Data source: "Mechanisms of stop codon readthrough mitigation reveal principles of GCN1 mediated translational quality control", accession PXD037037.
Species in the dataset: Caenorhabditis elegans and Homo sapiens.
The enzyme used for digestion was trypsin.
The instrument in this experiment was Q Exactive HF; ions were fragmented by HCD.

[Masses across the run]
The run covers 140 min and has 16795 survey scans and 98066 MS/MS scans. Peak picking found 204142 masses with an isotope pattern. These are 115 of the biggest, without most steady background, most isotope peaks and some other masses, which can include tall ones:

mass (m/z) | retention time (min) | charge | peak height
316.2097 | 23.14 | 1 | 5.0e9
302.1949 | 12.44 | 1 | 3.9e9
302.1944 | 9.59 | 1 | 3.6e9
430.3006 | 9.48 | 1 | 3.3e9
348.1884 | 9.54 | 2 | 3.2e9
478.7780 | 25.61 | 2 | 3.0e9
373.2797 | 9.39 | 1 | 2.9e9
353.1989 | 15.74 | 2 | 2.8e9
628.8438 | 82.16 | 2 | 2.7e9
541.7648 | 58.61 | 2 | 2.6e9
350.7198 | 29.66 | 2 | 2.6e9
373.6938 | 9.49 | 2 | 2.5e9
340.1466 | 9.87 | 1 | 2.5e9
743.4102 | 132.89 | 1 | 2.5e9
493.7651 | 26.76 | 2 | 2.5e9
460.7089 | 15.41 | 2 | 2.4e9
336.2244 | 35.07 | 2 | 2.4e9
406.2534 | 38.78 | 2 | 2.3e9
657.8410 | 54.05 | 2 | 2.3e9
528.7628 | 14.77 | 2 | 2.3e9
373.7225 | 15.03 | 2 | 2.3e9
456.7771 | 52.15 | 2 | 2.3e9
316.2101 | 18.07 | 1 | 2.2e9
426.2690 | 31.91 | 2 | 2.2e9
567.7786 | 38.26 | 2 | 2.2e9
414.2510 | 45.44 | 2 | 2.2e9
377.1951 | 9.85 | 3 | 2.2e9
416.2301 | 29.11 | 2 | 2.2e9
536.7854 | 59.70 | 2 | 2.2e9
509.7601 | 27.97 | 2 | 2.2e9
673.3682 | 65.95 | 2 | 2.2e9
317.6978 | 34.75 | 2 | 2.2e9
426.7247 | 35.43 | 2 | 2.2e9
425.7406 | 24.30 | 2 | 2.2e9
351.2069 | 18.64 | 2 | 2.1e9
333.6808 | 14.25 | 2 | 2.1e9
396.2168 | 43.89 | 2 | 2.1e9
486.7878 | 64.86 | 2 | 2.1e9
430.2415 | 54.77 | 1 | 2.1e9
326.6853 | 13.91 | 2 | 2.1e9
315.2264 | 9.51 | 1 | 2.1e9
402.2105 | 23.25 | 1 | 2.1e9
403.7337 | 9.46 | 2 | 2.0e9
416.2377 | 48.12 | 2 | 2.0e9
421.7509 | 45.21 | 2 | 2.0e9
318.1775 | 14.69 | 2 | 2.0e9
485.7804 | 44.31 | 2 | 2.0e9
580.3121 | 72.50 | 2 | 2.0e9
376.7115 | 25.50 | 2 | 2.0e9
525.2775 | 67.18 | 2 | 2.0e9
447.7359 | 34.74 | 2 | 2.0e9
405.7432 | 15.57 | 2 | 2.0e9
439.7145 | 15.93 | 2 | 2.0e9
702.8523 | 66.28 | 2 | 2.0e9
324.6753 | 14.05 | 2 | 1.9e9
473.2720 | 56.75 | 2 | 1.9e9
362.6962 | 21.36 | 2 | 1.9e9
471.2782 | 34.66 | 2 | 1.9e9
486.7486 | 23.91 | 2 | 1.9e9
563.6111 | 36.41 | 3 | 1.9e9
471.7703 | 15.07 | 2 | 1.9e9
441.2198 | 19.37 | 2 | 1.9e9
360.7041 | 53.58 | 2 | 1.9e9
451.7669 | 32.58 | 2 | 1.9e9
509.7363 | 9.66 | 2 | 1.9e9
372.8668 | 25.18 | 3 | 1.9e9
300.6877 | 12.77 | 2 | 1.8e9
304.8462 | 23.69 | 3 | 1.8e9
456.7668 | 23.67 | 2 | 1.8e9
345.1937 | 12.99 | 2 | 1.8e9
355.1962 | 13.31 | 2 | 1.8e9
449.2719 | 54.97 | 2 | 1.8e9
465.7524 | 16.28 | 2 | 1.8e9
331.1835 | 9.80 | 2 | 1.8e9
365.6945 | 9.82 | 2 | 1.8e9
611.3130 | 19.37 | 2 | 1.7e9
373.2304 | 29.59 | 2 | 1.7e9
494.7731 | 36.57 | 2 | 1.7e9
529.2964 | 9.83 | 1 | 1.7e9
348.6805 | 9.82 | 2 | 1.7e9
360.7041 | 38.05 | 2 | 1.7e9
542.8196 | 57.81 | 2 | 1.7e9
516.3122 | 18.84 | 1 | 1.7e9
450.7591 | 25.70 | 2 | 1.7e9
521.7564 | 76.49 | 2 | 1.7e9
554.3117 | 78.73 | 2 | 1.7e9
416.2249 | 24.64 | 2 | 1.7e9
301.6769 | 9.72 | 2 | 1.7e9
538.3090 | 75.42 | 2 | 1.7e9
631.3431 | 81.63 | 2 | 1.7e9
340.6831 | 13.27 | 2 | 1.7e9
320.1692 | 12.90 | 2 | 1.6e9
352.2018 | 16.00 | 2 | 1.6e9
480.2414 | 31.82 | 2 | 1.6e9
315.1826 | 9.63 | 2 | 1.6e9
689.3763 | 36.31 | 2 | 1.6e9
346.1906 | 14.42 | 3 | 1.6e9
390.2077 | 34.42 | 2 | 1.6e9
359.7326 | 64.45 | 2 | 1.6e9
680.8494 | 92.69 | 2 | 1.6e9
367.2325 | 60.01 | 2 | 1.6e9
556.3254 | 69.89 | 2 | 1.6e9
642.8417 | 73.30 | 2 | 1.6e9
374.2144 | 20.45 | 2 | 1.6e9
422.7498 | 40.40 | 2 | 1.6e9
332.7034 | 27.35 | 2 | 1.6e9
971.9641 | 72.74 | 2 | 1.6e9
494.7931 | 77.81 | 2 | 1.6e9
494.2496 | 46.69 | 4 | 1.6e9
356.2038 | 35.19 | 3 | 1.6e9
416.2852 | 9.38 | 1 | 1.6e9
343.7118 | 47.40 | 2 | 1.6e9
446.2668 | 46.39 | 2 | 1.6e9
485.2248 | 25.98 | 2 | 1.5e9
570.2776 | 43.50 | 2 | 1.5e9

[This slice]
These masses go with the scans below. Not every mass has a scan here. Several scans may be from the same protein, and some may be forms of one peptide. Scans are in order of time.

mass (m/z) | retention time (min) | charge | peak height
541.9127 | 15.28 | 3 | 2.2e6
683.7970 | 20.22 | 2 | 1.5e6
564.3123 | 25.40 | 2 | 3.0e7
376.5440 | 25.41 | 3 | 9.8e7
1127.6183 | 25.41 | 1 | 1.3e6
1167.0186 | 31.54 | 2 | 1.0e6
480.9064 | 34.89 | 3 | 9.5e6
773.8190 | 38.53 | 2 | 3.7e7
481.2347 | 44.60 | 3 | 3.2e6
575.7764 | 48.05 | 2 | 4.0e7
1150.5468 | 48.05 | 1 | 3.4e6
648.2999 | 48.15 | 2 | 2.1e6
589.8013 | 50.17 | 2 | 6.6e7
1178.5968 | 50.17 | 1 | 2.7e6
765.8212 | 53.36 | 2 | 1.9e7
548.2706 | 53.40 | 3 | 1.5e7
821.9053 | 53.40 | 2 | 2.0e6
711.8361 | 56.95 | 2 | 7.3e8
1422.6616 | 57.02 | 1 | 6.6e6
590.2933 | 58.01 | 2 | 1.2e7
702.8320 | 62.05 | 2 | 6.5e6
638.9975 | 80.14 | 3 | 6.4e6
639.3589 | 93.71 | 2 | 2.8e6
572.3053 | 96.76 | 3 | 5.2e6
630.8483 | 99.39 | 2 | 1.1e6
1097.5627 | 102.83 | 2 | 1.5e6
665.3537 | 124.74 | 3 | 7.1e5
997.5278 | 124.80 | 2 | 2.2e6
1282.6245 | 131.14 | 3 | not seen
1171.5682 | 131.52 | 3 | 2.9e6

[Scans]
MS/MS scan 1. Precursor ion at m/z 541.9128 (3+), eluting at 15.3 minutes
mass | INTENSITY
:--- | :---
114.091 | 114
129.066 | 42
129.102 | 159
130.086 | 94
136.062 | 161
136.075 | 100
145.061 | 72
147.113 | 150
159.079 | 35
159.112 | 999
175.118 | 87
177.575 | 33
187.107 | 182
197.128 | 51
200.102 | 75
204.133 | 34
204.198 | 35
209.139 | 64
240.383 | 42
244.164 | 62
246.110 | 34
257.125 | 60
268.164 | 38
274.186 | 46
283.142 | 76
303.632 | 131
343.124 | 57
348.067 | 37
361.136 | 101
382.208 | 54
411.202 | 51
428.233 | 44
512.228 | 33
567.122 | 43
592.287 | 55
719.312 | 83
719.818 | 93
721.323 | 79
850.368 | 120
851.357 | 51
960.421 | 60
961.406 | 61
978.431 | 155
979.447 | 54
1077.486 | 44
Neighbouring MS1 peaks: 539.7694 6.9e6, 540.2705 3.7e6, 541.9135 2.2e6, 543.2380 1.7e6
What each peak is:
129.102: y1-H2O
130.086: y1-NH3
145.061: internal-SG
147.113: y1
159.112: a2
187.107: b2
246.110: internal-SGT
361.136: internal-SGTD
592.287: y4
719.312: y12++
719.818: y12++ isotope
721.323: y5
850.368: y6
960.421: y7-H2O
961.406: y7-NH3
978.431: y7
1077.486: y8
Proposed peptides:
1. SVSGTDVQEEC(+57.02)REK, probability 99%

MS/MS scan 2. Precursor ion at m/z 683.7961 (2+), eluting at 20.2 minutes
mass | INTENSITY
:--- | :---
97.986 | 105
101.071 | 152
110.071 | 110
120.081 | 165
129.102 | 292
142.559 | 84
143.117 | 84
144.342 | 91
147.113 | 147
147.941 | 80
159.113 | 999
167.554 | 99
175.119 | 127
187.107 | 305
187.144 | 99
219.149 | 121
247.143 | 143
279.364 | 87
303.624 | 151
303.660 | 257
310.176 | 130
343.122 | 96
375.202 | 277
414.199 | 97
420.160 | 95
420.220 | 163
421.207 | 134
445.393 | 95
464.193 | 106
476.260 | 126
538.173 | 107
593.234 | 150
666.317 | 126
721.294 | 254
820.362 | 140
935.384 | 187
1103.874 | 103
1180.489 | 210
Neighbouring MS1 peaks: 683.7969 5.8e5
Relative to scan 1, this peptide measures about 257.14 Da lighter. The peaks in common include that scan's b2. Shifted by that mass: that scan's y5 to 464.193 (y3 here), y6 to 593.234 (y4 here), y7 to 721.294 (y5 here), y8 to 820.362 (y6 here).
What each peak is:
101.071: Q immonium
159.113: a2
175.119: y1
187.107: b2
414.199: b5-H2O
464.193: y3
593.234: y4
721.294: y5
820.362: y6
935.384: y7
1180.489: y10
Proposed peptides:
1. SVSGTDVQEEC(+57.02)R, probability 99%

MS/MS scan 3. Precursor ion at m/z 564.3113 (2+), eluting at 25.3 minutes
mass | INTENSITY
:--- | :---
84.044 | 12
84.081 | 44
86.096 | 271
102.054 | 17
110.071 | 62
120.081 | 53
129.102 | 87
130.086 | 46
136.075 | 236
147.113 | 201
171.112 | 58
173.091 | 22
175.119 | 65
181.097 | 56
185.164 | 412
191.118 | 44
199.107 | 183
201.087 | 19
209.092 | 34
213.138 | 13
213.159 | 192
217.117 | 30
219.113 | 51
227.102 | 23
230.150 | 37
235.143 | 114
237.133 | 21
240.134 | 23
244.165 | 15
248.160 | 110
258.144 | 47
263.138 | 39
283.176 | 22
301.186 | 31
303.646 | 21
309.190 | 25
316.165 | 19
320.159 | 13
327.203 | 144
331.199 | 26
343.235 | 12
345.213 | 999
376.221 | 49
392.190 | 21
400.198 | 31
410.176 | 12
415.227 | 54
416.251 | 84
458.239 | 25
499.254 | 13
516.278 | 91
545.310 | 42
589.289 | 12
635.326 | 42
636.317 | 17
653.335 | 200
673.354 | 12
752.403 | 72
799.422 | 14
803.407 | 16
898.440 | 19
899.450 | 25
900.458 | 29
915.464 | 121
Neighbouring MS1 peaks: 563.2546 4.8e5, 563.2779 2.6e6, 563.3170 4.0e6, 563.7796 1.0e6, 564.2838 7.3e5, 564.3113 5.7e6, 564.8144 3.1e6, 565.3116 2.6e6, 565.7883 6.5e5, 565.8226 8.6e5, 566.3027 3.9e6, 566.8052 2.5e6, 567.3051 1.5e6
What each peak is:
84.081: K-NH3 immonium
86.096: L/I immonium
110.071: H immonium
129.102: y1-H2O
130.086: y1-NH3
136.075: Y immonium
147.113: y1
185.164: a2
213.159: b2
235.143: internal-VY-CO
237.133: internal-VH
244.165: y2
263.138: internal-VY
283.176: y3-H2O
301.186: y3
376.221: b3
400.198: internal-YVH
410.176: internal-HTNG
415.227: y4
458.239: y8++
499.254: y5-NH3
516.278: y5
635.326: y6-H2O
653.335: y6
752.403: y7
898.440: y8-NH3
915.464: y8
Proposed peptides:
1. LVYVHTNGPK, probability 99%

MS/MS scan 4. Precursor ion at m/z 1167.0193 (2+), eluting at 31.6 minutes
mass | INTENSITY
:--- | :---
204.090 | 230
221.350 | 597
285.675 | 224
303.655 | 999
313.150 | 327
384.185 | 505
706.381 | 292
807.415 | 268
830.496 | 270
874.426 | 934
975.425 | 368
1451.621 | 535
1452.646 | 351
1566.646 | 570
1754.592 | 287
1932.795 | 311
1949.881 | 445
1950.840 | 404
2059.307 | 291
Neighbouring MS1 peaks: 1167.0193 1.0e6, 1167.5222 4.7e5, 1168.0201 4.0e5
What each peak is:
313.150: internal-PNT
384.185: b4
706.381: y7
807.415: y8
975.425: y21++
1451.621: y15-H2O
1452.646: y15-NH3
1566.646: y16
1932.795: y21-NH3
1949.881: y21
Proposed peptides:
1. APNTPASGAN(-17.03)GDGSMSQTQSGSTVK, probability 25%
2. APNTPASGANGDGSMSQ(-17.03)TQSGSTVK, probability 10%
Same sequence; the site is what is uncertain.

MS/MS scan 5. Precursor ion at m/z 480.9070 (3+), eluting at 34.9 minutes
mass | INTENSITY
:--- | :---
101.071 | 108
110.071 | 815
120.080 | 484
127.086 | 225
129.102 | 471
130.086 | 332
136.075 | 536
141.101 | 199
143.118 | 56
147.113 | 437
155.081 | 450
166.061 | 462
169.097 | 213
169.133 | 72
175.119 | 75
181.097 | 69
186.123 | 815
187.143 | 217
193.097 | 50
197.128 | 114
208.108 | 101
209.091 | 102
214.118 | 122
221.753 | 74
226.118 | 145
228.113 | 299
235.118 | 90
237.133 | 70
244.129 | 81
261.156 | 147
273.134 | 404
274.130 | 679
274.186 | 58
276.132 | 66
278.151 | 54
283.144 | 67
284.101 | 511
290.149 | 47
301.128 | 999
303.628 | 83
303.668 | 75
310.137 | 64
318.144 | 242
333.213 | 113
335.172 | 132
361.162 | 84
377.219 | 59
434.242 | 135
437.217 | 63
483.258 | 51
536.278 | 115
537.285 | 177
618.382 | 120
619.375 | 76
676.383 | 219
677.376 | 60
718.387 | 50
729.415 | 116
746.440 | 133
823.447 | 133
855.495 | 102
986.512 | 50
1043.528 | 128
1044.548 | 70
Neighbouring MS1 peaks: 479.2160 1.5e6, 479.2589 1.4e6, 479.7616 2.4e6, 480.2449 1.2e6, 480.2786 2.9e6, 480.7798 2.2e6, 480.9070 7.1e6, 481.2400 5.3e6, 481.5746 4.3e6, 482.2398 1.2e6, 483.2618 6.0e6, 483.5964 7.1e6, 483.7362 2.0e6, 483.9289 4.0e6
What each peak is:
110.071: H immonium
120.080: F immonium
129.102: y1-H2O
130.086: y1-NH3
136.075: Y immonium
147.113: y1
273.134: a2
278.151: y2
301.128: b2
318.144: y3-NH3
335.172: y3
434.242: y4
676.383: y6
823.447: y7
986.512: y8
1043.528: y9
Proposed peptides:
1. YHPGYFGK(+57.02)VGMK, probability 75%

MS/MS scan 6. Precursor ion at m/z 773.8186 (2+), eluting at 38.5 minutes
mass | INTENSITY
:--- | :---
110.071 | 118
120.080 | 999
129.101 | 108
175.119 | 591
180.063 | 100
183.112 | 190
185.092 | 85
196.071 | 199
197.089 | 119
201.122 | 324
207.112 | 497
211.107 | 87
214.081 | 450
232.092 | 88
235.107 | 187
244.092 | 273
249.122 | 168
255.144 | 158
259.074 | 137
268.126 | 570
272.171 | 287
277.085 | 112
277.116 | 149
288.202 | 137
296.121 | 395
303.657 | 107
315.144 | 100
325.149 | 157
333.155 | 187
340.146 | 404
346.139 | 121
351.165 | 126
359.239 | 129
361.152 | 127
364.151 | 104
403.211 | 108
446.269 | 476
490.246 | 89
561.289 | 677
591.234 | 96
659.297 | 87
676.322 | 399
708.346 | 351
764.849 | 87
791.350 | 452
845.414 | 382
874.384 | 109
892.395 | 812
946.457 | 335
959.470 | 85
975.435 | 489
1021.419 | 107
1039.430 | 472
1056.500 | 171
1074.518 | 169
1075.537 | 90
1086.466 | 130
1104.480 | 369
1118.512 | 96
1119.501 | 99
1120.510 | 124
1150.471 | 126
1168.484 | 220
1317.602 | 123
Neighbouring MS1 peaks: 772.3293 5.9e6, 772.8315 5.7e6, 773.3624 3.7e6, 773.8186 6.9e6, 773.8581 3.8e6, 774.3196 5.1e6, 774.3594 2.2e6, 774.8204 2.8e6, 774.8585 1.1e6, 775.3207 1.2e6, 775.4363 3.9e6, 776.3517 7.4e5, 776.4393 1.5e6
What each peak is:
120.080: F immonium
175.119: y1
207.112: internal-SF-CO
214.081: b3-H2O
232.092: b3
235.107: internal-SF
249.122: internal-FE-CO
259.074: internal-EM(+15.99)-H2O
277.085: internal-EM(+15.99)
277.116: internal-FE
288.202: y2
346.139: internal-SFE-H2O
359.239: y3
361.152: b4-H2O
364.151: internal-SFE
446.269: y4
591.234: b6-CH4SO
659.297: y6-NH3
676.322: y6
791.350: y7
874.384: y8-H2O
892.395: y8
975.435: y9-CH4SO
1021.419: y9-H2O
1039.430: y9
1104.480: y10-CH4SO
1150.471: y10-H2O
1168.484: y10
Proposed peptides:
1. GSSFEM(+15.99)TDDDSAIR, probability 99%

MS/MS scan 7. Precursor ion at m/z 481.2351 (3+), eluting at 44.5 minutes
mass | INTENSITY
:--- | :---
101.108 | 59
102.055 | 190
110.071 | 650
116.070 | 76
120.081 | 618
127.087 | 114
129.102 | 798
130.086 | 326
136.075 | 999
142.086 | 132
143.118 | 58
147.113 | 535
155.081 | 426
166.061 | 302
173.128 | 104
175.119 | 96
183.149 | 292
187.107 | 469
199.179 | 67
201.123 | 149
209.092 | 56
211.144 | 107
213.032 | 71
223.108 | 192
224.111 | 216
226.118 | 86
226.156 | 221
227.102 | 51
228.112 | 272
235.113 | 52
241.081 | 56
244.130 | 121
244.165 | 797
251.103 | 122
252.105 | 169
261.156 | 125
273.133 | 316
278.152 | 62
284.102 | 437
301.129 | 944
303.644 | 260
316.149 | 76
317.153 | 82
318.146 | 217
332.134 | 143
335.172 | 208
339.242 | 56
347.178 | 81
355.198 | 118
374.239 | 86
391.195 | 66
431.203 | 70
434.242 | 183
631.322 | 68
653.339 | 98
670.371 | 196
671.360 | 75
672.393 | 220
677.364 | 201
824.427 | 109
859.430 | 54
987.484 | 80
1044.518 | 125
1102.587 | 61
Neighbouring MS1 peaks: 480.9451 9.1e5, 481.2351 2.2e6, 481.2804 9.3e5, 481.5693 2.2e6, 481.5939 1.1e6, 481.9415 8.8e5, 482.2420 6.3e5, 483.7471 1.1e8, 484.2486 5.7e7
What each peak is:
101.108: K immonium
110.071: H immonium
120.081: F immonium
127.087: internal-PG-CO
129.102: y1-H2O
130.086: y1-NH3
136.075: Y immonium
147.113: y1
155.081: internal-PG
244.130: internal-GK(+58.01)
273.133: a2
278.152: y2
301.129: b2
318.146: y3-NH3
335.172: y3
391.195: internal-FGK(+58.01)
434.242: y4
677.364: y6
824.427: y7
987.484: y8
1044.518: y9
Proposed peptides:
1. YHPGYFGK(+58.01)VGMK, probability 75%

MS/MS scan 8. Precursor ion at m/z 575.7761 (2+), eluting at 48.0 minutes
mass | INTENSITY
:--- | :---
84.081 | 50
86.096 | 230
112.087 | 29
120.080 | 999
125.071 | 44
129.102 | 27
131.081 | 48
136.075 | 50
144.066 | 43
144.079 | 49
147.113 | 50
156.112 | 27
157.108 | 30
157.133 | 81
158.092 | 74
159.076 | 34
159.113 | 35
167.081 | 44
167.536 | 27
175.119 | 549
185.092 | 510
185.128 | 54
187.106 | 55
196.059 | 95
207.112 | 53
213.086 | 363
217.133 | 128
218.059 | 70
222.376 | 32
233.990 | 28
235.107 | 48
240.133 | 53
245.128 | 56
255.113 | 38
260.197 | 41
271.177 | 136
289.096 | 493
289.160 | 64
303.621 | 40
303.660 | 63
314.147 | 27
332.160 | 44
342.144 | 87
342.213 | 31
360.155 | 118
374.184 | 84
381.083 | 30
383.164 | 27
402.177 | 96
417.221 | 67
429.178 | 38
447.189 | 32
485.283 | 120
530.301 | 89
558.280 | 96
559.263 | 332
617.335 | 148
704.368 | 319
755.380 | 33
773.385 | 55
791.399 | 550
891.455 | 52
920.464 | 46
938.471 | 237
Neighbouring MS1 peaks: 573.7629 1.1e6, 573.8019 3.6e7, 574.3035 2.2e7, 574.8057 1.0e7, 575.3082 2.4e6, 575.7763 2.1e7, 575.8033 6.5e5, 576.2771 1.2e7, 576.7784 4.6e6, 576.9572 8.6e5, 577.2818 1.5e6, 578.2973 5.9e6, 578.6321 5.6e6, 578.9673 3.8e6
What each peak is:
86.096: L/I immonium
112.087: R-NH3 immonium
120.080: F immonium
157.108: y1-H2O
158.092: y1-NH3
175.119: y1
185.092: a2
207.112: internal-FS-CO
213.086: b2
217.133: internal-PF-CO
235.107: internal-FS
245.128: internal-PF
289.160: y2
332.160: a3
342.144: b3-H2O
360.155: b3
417.221: y3
429.178: b4-H2O
447.189: b4
530.301: y4
617.335: y5
704.368: y6
773.385: y7-H2O
791.399: y7
920.464: y8-H2O
938.471: y8
Proposed peptides:
1. DPFSSSLQNR, probability 99%

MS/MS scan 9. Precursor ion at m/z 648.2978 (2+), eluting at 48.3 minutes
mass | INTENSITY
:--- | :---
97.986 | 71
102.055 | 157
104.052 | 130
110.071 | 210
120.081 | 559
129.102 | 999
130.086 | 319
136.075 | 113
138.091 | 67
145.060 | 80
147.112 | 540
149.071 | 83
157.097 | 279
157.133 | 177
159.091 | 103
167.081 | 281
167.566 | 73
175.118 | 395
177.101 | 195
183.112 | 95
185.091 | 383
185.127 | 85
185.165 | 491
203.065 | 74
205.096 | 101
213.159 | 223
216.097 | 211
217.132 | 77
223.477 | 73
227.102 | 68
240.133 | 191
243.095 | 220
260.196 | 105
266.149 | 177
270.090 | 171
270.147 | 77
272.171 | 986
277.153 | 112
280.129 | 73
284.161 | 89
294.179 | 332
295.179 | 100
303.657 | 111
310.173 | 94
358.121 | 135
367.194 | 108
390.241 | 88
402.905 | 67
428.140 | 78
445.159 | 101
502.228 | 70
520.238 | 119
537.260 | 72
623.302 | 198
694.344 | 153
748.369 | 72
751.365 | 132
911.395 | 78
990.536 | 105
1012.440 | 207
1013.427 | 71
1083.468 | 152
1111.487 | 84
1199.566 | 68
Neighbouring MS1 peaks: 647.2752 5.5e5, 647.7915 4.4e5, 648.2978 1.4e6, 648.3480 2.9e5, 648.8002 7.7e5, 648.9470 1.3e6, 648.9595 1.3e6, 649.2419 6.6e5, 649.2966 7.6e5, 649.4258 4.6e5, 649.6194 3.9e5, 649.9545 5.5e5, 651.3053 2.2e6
What each peak is:
120.081: F immonium
129.102: y1-H2O
130.086: y1-NH3
147.112: y1
157.097: a2
167.081: b2-H2O
185.091: b2
266.149: b3-H2O
277.153: y2-NH3
284.161: b3
294.179: y2
367.194: b4-H2O
520.238: y4-NH3
537.260: y4
751.365: y6
911.395: y7
1012.440: y8
1111.487: y9
Proposed peptides:
1. PSVTC(+57.02)VDQDFK, probability 99%

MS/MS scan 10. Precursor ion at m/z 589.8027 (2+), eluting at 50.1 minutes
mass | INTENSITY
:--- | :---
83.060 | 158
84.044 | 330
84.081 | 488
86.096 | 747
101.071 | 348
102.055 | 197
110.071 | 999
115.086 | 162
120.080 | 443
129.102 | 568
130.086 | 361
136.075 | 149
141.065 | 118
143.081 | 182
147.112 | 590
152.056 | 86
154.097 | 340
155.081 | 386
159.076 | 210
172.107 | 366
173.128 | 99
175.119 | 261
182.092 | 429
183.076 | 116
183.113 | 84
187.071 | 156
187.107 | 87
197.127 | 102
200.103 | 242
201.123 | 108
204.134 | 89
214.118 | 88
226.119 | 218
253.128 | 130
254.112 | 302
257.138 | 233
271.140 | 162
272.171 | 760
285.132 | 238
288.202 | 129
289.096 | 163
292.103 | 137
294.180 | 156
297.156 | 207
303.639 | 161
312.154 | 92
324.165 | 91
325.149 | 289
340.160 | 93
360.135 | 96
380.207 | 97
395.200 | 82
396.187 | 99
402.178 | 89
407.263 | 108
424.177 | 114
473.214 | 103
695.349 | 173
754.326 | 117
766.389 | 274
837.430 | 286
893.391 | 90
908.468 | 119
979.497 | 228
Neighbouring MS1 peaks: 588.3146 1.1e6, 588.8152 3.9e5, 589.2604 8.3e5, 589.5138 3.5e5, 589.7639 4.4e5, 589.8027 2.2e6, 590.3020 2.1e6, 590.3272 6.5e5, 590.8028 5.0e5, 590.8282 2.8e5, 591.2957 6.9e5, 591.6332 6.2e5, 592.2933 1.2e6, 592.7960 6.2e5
What each peak is:
84.044: Q-NH3 immonium
84.081: K-NH3 immonium
86.096: L/I immonium
101.071: a1
115.086: internal-AA-CO
120.080: F immonium
129.102: y1-H2O
130.086: y1-NH3
143.081: internal-AA
147.112: y1
172.107: a2
182.092: b2-H2O
183.076: b2-NH3
200.103: b2
214.118: internal-AAA
253.128: b3-H2O
254.112: b3-NH3
271.140: b3
289.096: internal-C(+57.02)Q
294.180: y2
324.165: b4-H2O
325.149: b4-NH3
360.135: internal-AC(+57.02)Q
395.200: b5-H2O
396.187: b5-NH3
402.178: internal-C(+57.02)QL
407.263: y3
473.214: internal-AC(+57.02)QL
695.349: y5
754.326: b8-H2O
766.389: y6
837.430: y7
908.468: y8
979.497: y9
Proposed peptides:
1. QAAAAAC(+57.02)QLFK, probability 99%

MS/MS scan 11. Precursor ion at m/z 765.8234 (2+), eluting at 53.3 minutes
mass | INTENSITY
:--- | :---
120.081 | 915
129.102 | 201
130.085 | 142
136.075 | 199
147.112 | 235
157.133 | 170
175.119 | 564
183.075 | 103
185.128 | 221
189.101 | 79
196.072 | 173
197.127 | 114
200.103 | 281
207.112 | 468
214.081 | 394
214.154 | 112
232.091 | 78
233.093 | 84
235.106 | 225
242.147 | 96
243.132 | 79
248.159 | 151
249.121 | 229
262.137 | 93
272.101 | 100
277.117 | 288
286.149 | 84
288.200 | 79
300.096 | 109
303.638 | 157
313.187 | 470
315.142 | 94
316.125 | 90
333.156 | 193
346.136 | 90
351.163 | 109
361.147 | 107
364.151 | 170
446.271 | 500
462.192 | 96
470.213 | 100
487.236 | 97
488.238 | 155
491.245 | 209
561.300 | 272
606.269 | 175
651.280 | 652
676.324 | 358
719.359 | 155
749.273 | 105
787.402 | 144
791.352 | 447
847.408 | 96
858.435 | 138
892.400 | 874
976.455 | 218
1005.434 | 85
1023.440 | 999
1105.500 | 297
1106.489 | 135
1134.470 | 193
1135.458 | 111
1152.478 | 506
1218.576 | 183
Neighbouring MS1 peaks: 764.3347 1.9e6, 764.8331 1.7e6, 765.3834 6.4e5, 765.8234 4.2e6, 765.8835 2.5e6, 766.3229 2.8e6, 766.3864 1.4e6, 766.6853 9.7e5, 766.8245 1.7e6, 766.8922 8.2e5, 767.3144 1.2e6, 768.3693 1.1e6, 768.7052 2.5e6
Relative to scan 6, the neutral mass is about 15.99 Da lighter. Recurring here: scan 6's b3, y1, y2, y4, y6, y7 and y8. Moved by the same mass: scan 6's y9 to 1023.440, y10 to 1152.478.
What each peak is:
120.081: F immonium
175.119: y1
207.112: internal-SF-CO
214.081: b3-H2O
232.091: b3
233.093: internal-MT
235.106: internal-SF
249.121: internal-FE-CO
277.117: internal-FE
288.200: y2
361.147: b4-H2O
364.151: internal-SFE
446.271: y4
561.300: y5
676.324: y6
791.352: y7
892.400: y8
1005.434: y9-H2O
1023.440: y9
1134.470: y10-H2O
1135.458: y10-NH3
1152.478: y10
Proposed peptides:
1. GSSFEMTDDDSAIR, probability 99%
Probably mixed in: IAQLEEQLDNETK (2+), giving y1 147.112, b2 185.128, y2 248.159, b3 313.187, y4 491.245, y5 606.269, y6 719.359, y8 976.455, y9 1105.500, y10 1218.576

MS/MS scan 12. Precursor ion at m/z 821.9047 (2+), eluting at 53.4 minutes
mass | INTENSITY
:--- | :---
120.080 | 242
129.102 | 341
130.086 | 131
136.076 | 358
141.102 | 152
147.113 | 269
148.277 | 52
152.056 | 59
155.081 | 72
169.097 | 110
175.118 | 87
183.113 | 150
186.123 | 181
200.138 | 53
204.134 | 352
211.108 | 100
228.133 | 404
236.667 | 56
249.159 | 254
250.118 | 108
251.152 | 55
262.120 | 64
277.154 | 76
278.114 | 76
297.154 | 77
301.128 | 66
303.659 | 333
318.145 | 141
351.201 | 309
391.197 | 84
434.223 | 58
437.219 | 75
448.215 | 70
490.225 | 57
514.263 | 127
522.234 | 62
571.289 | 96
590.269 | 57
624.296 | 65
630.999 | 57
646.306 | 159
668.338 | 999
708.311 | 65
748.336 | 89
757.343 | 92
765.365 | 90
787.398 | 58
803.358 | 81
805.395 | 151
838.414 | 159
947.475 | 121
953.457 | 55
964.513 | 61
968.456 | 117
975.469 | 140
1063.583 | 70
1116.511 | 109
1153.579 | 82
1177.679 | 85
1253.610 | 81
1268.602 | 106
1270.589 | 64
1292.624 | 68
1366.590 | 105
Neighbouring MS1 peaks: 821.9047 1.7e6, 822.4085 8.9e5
What each peak is:
120.080: F immonium
129.102: y1-H2O
130.086: y1-NH3
136.076: Y immonium
147.113: y1
155.081: internal-PG
186.123: y2-H2O
200.138: a2
204.134: y2
211.108: b2-NH3
228.133: b2
262.120: internal-NF
301.128: internal-YH
318.145: internal-PGY
351.201: y3
448.215: internal-FDK(+57.02)
490.225: b4
514.263: y4
522.234: internal-PGYFG
571.289: y5
668.338: y6
765.365: y12++
805.395: y7
838.414: b6
947.475: a7
968.456: y8
975.469: b7
1153.579: y9
1268.602: y10
1292.624: b10
Proposed peptides:
1. INFDK(+57.02)YHPGYFGK, probability 90%

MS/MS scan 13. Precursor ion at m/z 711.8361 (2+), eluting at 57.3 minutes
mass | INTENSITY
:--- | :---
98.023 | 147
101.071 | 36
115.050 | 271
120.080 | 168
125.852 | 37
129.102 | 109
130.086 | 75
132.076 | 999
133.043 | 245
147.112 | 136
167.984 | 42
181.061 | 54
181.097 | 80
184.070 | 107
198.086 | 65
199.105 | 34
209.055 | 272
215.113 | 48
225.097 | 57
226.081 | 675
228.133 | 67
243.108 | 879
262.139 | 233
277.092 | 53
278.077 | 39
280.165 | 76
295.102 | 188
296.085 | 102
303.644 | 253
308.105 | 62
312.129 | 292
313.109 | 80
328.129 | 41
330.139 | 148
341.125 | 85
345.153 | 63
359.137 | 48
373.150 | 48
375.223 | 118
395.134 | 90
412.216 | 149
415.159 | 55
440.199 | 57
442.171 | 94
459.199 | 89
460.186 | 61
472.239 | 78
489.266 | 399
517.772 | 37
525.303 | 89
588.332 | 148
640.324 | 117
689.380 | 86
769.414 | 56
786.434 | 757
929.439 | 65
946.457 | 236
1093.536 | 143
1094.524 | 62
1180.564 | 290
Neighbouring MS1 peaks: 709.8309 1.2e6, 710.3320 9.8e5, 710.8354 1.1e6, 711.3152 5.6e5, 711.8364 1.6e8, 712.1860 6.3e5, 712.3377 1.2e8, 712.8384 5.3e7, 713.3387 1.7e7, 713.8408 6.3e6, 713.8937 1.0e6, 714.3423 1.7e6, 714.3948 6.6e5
What each peak is:
101.071: Q immonium
120.080: F immonium
129.102: y1-H2O
130.086: y1-NH3
133.043: C(cam) immonium
147.112: y1
181.097: internal-PT-H2O
199.105: internal-PT
215.113: a2
225.097: b2-H2O
226.081: b2-NH3
228.133: internal-NL
243.108: b2
262.139: y2
308.105: internal-FC(+57.02)
312.129: b3-H2O
330.139: b3
341.125: internal-C(+57.02)PT-H2O
359.137: internal-C(+57.02)PT
375.223: y3
412.216: internal-PTVN
459.199: b4-H2O
460.186: b4-NH3
472.239: y4-NH3
489.266: y4
525.303: internal-PTVNL
588.332: y5
640.324: internal-PTVNLD
689.380: y6
769.414: y7-NH3
786.434: y7
929.439: y8-NH3
946.457: y8
1093.536: y9
1180.564: y10
Proposed peptides:
1. NQSFC(+57.02)PTVNLDK, probability 99%

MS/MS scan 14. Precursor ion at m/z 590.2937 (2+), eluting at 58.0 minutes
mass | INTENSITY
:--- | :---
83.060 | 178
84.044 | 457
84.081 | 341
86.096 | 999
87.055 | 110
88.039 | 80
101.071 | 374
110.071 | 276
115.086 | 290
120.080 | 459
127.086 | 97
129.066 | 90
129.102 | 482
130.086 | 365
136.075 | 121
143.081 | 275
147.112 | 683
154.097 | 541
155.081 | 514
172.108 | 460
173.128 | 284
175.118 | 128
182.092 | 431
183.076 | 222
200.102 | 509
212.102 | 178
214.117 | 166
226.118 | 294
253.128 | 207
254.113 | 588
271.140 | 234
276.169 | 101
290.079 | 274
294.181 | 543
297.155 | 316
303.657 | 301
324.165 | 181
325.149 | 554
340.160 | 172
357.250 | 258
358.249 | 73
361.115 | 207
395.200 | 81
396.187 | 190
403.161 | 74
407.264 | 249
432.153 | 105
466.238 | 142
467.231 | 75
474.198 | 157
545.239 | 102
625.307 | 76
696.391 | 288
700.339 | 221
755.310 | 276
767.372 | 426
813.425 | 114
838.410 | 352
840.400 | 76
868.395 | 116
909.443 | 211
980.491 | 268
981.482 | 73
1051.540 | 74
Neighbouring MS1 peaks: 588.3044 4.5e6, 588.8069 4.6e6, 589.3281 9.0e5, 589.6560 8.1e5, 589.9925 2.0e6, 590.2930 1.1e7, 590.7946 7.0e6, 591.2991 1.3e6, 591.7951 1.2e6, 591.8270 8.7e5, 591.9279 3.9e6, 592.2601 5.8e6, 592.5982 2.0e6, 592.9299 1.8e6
Against scan 10, the neutral mass is about 0.98 Da heavier. Recurring here: that scan's b2, b3, y1, y2 and y3. Moved by the same mass: scan 10's y6 to 767.372, y7 to 838.410, y8 to 909.443, y9 to 980.491.
What each peak is:
84.044: Q-NH3 immonium
84.081: K-NH3 immonium
86.096: L/I immonium
101.071: a1
115.086: internal-AA-CO
120.080: F immonium
129.102: y1-H2O
130.086: y1-NH3
143.081: internal-AA
147.112: y1
172.108: a2
182.092: b2-H2O
183.076: b2-NH3
200.102: b2
214.117: internal-AAA
253.128: b3-H2O
254.113: b3-NH3
271.140: b3
276.169: y2-H2O
290.079: internal-C(+57.02)Q(+0.98)
294.181: y2
324.165: b4-H2O
325.149: b4-NH3
340.160: y5-NH3++
361.115: internal-AC(+57.02)Q(+0.98)
395.200: b5-H2O
396.187: b5-NH3
403.161: internal-C(+57.02)Q(+0.98)L
407.264: y3
432.153: internal-AAC(+57.02)Q(+0.98)
466.238: b6-H2O
474.198: internal-AC(+57.02)Q(+0.98)L
755.310: b8-H2O
767.372: y6
838.410: y7
868.395: b9-H2O
909.443: y8
980.491: y9
Proposed peptides:
1. QAAAAAC(+57.02)Q(+0.98)LFK, probability 99%

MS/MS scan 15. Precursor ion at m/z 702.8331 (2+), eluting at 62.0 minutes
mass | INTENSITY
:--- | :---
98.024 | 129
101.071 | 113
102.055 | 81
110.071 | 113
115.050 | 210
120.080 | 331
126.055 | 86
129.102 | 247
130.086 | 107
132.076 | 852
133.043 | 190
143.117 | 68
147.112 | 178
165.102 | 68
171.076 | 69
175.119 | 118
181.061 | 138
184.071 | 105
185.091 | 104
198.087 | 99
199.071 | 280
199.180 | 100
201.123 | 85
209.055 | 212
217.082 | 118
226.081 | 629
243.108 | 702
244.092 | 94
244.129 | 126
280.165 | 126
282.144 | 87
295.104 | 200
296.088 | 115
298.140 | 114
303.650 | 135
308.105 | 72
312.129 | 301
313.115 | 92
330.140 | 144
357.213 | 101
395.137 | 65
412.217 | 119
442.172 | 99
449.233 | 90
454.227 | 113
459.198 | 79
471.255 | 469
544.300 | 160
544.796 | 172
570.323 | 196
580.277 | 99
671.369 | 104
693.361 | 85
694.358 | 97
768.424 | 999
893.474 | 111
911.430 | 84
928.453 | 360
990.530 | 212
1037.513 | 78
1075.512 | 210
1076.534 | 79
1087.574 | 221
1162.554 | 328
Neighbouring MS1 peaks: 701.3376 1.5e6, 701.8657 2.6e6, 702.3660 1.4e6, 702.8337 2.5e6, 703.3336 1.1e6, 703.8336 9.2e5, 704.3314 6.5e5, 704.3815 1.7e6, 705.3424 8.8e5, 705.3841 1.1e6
Against scan 13, the neutral mass is about 18.01 Da lighter. Shared peaks include scan 13's b2, b3 and y1. Moved by the same mass: scan 13's y2 to 244.129, y3 to 357.213, y4 to 471.255, y5 to 570.323, y6 to 671.369.
What each peak is:
101.071: Q immonium
120.080: F immonium
129.102: y1-H2O
130.086: y1-NH3
133.043: C(cam) immonium
147.112: y1
201.123: internal-TV
226.081: b2-NH3
243.108: b2
244.129: y2
308.105: internal-FC(+57.02)
312.129: b3-H2O
313.115: b3-NH3
330.140: b3
357.213: y3
395.137: internal-SFC(+57.02)
412.217: internal-PTVN
454.227: y4-NH3
459.198: b4-H2O
471.255: y4
570.323: y5
671.369: y6
768.424: y7
911.430: y8-NH3
928.453: y8
1075.512: y9
1162.554: y10
Proposed peptides:
1. NQSFC(+57.02)PTVNLD(-18.01)K, probability 90%

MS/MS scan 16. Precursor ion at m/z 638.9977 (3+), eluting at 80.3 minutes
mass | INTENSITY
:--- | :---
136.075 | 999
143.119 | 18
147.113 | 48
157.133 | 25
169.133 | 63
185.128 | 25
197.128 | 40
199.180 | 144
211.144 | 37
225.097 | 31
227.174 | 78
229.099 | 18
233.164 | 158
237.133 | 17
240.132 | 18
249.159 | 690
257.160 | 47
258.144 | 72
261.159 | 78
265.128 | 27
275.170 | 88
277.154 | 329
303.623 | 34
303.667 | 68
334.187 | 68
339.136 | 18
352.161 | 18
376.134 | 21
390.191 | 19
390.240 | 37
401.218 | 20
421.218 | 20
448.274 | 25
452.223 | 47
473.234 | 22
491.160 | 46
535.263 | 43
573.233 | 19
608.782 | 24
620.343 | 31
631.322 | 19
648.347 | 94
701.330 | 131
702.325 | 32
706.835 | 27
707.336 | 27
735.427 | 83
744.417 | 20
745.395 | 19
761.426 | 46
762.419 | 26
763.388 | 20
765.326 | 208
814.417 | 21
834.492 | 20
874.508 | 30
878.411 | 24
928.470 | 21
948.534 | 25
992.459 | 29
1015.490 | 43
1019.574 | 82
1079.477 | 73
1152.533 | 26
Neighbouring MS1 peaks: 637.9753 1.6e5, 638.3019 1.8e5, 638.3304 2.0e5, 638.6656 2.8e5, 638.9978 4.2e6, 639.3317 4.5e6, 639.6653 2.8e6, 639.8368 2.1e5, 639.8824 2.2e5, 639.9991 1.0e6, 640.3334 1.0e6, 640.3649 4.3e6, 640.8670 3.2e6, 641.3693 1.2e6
What each peak is:
136.075: Y immonium
147.113: y1
169.133: internal-PV-CO
197.128: internal-PV
199.180: internal-LI-CO
211.144: internal-LP
225.097: internal-HS
227.174: internal-LI
237.133: internal-VH
249.159: a2
257.160: y2-H2O
258.144: y2-NH3
275.170: y2
277.154: b2
334.187: internal-PVH
376.134: internal-PM(+15.99)M
390.191: y3
390.240: b3
421.218: internal-PVHS
452.223: internal-HSNI
491.160: internal-PM(+15.99)MD
535.263: internal-PVHSN
608.782: y10++
648.347: internal-PVHSNI
701.330: y6-CH4SO
706.835: y12++
707.336: y12++ isotope
763.388: b13++
765.326: y6
814.417: y7-CH4SO
878.411: y7
992.459: y8
1015.490: y9-CH4SO
1019.574: b9-H2O
1079.477: y9
Proposed peptides:
1. YLILPVHSNIPM(+15.99)MDQK, probability 60%
2. YLILPVHSNIPMM(+15.99)DQK, probability 40%
Same sequence; the site is what is uncertain.

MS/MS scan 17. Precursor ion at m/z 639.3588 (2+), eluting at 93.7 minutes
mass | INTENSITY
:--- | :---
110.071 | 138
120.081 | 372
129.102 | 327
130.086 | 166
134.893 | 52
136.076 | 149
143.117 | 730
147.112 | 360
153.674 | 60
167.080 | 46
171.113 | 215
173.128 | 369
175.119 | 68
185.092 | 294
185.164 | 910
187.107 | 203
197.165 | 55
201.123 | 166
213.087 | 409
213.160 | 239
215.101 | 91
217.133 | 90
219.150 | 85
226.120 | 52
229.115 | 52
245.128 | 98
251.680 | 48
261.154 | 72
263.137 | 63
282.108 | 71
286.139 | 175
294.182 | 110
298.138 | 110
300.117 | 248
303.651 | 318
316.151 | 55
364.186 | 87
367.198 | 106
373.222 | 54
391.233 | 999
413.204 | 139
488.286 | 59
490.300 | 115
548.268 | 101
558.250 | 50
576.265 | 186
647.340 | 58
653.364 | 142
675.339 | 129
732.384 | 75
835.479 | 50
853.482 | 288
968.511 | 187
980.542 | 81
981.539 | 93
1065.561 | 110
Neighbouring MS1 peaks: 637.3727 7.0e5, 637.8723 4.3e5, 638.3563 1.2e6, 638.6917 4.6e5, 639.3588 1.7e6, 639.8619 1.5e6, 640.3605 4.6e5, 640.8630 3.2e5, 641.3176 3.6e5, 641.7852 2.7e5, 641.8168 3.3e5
What each peak is:
120.081: F immonium
129.102: y1-H2O
130.086: y1-NH3
136.076: Y immonium
147.112: y1
173.128: internal-SL-CO
185.092: internal-PD-CO
185.164: a2
201.123: internal-SL
213.087: internal-PD
213.160: b2
217.133: internal-PF-CO
245.128: internal-PF
263.137: internal-YV
282.108: internal-PDS-H2O
294.182: y2
298.138: internal-DSL-H2O
300.117: internal-PDS
316.151: internal-DSL
364.186: internal-SLY
373.222: y3-H2O
391.233: y3
413.204: internal-PDSL
490.300: y4
576.265: internal-PDSLY
653.364: y5
835.479: y7-H2O
853.482: y7
968.511: y8
1065.561: y9
Proposed peptides:
1. LVPDSLYVPFK, probability 99%

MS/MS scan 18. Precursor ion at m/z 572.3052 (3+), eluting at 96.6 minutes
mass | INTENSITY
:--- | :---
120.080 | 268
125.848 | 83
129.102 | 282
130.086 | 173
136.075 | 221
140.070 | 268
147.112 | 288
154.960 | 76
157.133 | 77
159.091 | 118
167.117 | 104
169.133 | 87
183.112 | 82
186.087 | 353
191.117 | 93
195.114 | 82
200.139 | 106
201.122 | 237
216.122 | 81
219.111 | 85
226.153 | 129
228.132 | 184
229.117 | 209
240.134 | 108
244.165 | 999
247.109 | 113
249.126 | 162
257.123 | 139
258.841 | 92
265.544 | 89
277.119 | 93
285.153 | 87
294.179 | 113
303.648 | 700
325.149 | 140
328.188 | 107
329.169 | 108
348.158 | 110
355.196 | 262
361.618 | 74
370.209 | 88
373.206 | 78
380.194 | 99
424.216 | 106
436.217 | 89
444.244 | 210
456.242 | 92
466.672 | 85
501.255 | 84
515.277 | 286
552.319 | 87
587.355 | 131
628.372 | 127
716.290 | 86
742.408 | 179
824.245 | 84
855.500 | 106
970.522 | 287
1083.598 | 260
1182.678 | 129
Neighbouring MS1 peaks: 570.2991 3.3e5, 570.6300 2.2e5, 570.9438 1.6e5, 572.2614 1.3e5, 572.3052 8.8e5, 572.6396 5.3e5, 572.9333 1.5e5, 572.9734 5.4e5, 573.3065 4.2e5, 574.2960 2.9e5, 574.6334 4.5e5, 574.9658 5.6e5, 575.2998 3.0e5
What each peak is:
129.102: y1-H2O
130.086: y1-NH3
147.112: y1
226.153: y2-H2O
244.165: y2
328.188: internal-VDI
355.196: y3-H2O
370.209: internal-NLAA
373.206: y3
444.244: y4
456.242: internal-DINL
515.277: y5
628.372: y6
742.408: y7
855.500: y8
970.522: y9
Proposed peptides:
1. M(+15.99)IASQVVDINLAAEPK, probability 99%

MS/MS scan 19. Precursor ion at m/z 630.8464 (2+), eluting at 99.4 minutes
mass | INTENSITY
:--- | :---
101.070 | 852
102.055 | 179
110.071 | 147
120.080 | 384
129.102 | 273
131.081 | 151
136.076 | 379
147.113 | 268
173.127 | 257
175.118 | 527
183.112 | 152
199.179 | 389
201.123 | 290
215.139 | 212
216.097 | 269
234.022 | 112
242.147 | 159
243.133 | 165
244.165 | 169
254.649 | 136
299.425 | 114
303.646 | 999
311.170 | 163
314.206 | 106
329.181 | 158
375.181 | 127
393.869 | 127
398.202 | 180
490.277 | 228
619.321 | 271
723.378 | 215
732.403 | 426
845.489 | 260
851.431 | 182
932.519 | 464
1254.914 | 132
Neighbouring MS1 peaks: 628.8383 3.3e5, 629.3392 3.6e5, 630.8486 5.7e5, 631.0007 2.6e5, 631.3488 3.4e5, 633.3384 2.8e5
What each peak is:
101.070: Q immonium
102.055: E immonium
173.127: a2
175.118: y1
183.112: b2-H2O
201.123: b2
311.170: b3-H2O
314.206: internal-SLL
329.181: b3
398.202: b4-H2O
490.277: y3
619.321: y4
732.403: y5
845.489: y6
932.519: y7
Proposed peptides:
1. LSQSLLELW(+15.99)R, probability 75%

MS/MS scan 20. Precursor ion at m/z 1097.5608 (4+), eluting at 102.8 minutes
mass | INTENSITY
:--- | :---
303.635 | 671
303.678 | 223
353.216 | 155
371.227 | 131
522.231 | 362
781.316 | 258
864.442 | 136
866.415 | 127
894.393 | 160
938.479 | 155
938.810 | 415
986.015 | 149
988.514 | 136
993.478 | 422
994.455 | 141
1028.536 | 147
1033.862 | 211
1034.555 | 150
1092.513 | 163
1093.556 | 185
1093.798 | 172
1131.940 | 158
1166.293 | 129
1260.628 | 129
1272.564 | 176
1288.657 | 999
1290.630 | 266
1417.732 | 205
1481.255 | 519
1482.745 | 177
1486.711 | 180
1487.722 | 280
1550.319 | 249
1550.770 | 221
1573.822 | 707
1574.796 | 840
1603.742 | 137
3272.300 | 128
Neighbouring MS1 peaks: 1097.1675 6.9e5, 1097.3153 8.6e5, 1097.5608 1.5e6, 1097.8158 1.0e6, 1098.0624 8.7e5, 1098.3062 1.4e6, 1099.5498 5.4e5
What each peak is:
522.231: y5
781.316: y8
864.442: b23+++
894.393: y9
938.479: y26+++
938.810: y26+++ isotope
993.478: y10
1131.940: b30+++
1288.657: y13
1481.255: b26++
1573.822: b14
Proposed peptides:
1. RGPVWQEAPQLPVDPHRDTILNAIEQHPVVVISGDTGC(+57.02)GK via the M+1 peak, probability 20%
2. RGPVWQEAPQLPVDPHRDTILN(+0.98)AIEQHPVVVISGDTGC(+57.02)GK, probability 10%
3. RGPVWQ(+0.98)EAPQLPVDPHRDTILNAIEQHPVVVISGDTGC(+57.02)GK, probability 10%
4. RGPVWQEAPQ(+0.98)LPVDPHRDTILNAIEQHPVVVISGDTGC(+57.02)GK, probability 10%

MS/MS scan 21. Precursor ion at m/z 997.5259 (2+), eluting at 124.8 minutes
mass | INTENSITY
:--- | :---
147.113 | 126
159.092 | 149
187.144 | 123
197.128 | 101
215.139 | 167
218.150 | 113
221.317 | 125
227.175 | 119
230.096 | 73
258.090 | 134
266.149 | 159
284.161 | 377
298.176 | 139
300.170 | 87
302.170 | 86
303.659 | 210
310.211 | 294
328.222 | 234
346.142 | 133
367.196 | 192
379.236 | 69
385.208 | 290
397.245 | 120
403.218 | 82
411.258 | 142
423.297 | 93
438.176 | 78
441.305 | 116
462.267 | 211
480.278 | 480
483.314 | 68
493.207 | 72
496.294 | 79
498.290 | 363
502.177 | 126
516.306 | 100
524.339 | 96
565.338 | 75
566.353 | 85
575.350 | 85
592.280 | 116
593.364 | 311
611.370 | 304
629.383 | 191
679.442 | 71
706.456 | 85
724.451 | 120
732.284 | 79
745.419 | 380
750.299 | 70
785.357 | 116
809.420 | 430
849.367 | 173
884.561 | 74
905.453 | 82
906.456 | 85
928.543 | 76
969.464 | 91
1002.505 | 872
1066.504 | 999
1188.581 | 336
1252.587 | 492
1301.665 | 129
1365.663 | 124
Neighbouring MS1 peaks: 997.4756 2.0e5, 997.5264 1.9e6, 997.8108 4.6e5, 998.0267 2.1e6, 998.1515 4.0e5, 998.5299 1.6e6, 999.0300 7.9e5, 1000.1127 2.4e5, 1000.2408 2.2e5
What each peak is:
147.113: y1
159.092: W immonium
218.150: y2
284.161: b3-H2O
302.170: b3
310.211: internal-LTL-H2O
328.222: internal-LTL
346.142: internal-PM(+15.99)T
397.245: b4-H2O
403.218: internal-STLT
441.305: internal-LTLL
498.290: b5-H2O
502.177: internal-PC(+57.02)PM(+15.99)
516.306: b5
565.338: y5
592.280: internal-PM(+15.99)TFV
611.370: b6-H2O
629.383: b6
724.451: b7-H2O
745.419: y7-CH4SO
750.299: internal-PC(+57.02)PM(+15.99)TF
809.420: y7
905.453: y8-CH4SO
906.456: y8-CH4SO isotope
928.543: b8
969.464: y8
1002.505: y9-CH4SO
1066.504: y9
1188.581: y10-CH4SO
1252.587: y10
1301.665: y11-CH4SO
1365.663: y11
Proposed peptides:
1. LSTLTLLWPC(+57.02)PM(+15.99)TFVAK, probability 95%

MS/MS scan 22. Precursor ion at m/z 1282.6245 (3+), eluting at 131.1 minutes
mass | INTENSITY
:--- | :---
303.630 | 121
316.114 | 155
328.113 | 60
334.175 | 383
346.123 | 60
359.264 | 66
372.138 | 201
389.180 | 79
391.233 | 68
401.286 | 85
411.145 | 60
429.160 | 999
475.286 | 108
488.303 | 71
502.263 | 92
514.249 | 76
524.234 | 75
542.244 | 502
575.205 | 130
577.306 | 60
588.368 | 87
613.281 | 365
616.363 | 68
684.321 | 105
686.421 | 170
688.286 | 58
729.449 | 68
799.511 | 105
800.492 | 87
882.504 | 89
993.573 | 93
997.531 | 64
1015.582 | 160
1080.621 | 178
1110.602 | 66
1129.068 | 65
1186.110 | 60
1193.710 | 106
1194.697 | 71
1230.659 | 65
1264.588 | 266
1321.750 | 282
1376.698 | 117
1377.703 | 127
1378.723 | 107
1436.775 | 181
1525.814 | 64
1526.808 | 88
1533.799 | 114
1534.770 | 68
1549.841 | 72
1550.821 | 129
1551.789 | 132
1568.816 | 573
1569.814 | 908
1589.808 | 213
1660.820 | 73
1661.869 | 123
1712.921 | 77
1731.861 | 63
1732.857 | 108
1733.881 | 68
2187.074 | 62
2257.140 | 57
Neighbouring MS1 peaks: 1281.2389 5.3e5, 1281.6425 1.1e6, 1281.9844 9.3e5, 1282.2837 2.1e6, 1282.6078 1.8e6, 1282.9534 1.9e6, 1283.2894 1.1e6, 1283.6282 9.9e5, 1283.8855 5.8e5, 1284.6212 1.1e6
What each peak is:
334.175: b3
401.286: y3
502.263: b5-H2O
686.421: y6
799.511: y7
993.573: y9
1080.621: y10
1129.068: y21++
1193.710: y11
1321.750: y13
1436.775: y14
1549.841: y15
1712.921: y16
2257.140: y21
Proposed peptides:
1. GYLVSVDGYM(+15.99)NMQLANTEEYIDGALSGHLGEVLIR via the M+2 peak, probability 50%
2. GYLVSVDGYMNM(+15.99)QLANTEEYIDGALSGHLGEVLIR via the M+2 peak, probability 40%
Same sequence; the site is what is uncertain.

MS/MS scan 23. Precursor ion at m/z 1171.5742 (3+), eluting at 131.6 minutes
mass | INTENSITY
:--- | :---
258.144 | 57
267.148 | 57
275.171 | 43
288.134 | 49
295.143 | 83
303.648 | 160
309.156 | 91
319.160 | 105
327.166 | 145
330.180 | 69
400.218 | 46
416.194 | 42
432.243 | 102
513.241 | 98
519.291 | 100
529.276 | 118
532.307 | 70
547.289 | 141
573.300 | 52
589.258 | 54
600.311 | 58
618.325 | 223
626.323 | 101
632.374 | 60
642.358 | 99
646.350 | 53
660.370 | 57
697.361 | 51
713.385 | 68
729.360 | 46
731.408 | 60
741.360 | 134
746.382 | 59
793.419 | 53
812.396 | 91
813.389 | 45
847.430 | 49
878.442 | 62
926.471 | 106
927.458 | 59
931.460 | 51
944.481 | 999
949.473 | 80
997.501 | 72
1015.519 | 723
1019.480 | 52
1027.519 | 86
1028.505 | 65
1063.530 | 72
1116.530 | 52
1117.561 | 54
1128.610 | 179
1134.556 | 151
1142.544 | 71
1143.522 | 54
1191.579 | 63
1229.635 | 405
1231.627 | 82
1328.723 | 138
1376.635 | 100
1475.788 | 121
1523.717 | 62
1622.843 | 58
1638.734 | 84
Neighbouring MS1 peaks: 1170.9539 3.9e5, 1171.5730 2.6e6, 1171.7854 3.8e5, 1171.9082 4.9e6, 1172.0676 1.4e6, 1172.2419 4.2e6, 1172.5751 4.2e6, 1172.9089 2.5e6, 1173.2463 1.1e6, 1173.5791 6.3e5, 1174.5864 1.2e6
What each peak is:
267.148: internal-FF-CO
288.134: b3-H2O
295.143: internal-FF
309.156: internal-PTQ-H2O
319.160: y3
327.166: internal-PTQ
416.194: b5-H2O
432.243: y4
513.241: internal-PTQW
519.291: a6
529.276: b6-H2O
547.289: b6
600.311: y5-H2O
618.325: y5
632.374: a7
642.358: b7-H2O
660.370: b7
729.360: y6-NH3
731.408: b8
741.360: internal-PTQWLD
746.382: y6
847.430: y7
878.442: b9
926.471: y8-H2O
927.458: y8-NH3
931.460: b10-H2O
944.481: y8
949.473: b10
997.501: y9-H2O
1015.519: y9
1063.530: b11
1128.610: y10
1134.556: b12
1191.579: b13
1229.635: y11
1328.723: y12
1475.788: y13
1622.843: y14
Proposed peptides:
1. FTGAGILAM(+15.99)ANAGPDTNGSQFFVTLAPTQWLDGK, probability 99%
Probably mixed in: VIFSGSLDFFSDSFFNSAVQK (2+), giving y2 275.171, y5 532.307, y6 646.350, y7 793.419, y9 1027.519, y10 1142.544, y13 1523.717, y14 1638.734

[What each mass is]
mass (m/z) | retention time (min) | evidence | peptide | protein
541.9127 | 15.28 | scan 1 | SVSGTDVQEEC(+57.02)REK | NASP
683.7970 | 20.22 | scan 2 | SVSGTDVQEEC(+57.02)R | NASP
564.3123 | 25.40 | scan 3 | LVYVHTNGPK | DHX30
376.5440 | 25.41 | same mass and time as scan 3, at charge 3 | LVYVHTNGPK | DHX30
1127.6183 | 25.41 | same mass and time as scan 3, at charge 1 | LVYVHTNGPK | DHX30
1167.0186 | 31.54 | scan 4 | APNTPASGAN(-17.03)GDGSMSQTQSGSTVK (only a guess) | Protease 1 (P15636) of Achromobacter lyticus, a contaminant, if the peptide is right
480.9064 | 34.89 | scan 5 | YHPGYFGK(+57.02)VGMK (uncertain) | RPL27A, if the peptide is right
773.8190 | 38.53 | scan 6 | GSSFEM(+15.99)TDDDSAIR | DHX30
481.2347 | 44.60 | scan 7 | YHPGYFGK(+58.01)VGMK (uncertain) | RPL27A, if the peptide is right
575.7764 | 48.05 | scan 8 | DPFSSSLQNR | DHX30
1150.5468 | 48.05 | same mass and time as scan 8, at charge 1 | DPFSSSLQNR | DHX30
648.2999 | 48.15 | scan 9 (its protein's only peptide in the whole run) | PSVTC(+57.02)VDQDFK | TM2D3 (rests on one peptide)
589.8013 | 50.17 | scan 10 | QAAAAAC(+57.02)QLFK | DHX30
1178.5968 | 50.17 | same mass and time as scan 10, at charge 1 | QAAAAAC(+57.02)QLFK | DHX30
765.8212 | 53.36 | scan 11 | GSSFEMTDDDSAIR | DHX30
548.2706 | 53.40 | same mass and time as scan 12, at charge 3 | INFDK(+57.02)YHPGYFGK | RPL27A
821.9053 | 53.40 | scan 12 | INFDK(+57.02)YHPGYFGK | RPL27A
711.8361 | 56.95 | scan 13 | NQSFC(+57.02)PTVNLDK | RPL27A
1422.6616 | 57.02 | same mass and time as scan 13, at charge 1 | NQSFC(+57.02)PTVNLDK | RPL27A
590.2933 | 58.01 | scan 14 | QAAAAAC(+57.02)Q(+0.98)LFK | DHX30
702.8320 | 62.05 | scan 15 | NQSFC(+57.02)PTVNLD(-18.01)K | RPL27A
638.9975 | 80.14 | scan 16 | YLILPVHSNIPM(+15.99)MDQK (site uncertain) | DHX30
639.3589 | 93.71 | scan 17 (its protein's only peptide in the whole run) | LVPDSLYVPFK | CDR2 (rests on one peptide)
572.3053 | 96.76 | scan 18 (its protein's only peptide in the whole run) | M(+15.99)IASQVVDINLAAEPK | HNRNPCL1 (or a close relative) (rests on one peptide)
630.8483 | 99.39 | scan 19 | LSQSLLELW(+15.99)R (uncertain) | DHX30, if the peptide is right
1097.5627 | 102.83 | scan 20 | RGPVWQEAPQLPVDPHRDTILNAIEQHPVVVISGDTGC(+57.02)GK via the M+1 peak (only a guess) | DHX30, if the peptide is right
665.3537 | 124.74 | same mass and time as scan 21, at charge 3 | LSTLTLLWPC(+57.02)PM(+15.99)TFVAK | DHX30
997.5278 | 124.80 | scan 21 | LSTLTLLWPC(+57.02)PM(+15.99)TFVAK | DHX30
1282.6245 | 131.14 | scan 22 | GYLVSVDGYM(+15.99)NMQLANTEEYIDGALSGHLGEVLIR via the M+2 peak (site uncertain) | SNRPF
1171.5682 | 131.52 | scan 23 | FTGAGILAM(+15.99)ANAGPDTNGSQFFVTLAPTQWLDGK | PPIL1

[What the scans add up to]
- Scans 1 and 2: 2 peptides of Nuclear autoantigenic sperm protein (NASP, P49321, Homo sapiens). These scans cover residues 244-257 of its 788 residues.
- Scans 3, 6, 8, 10, 11, 14, 16 and 21: 6 peptides of ATP-dependent RNA helicase DHX30 (DHX30, Q7L2E3, Homo sapiens). These scans cover residues 74-83, 112-122, 224-237, 277-293, 699-714 and 909-918 of its 1194 residues. Scans 19 and 20 may belong here too.
- Scans 12, 13 and 15: 2 peptides of Large ribosomal subunit protein uL15 (RPL27A, P46776, Homo sapiens). These scans cover residues 43-55 and 66-77 of its 148 residues. Scans 5 and 7 may belong here too.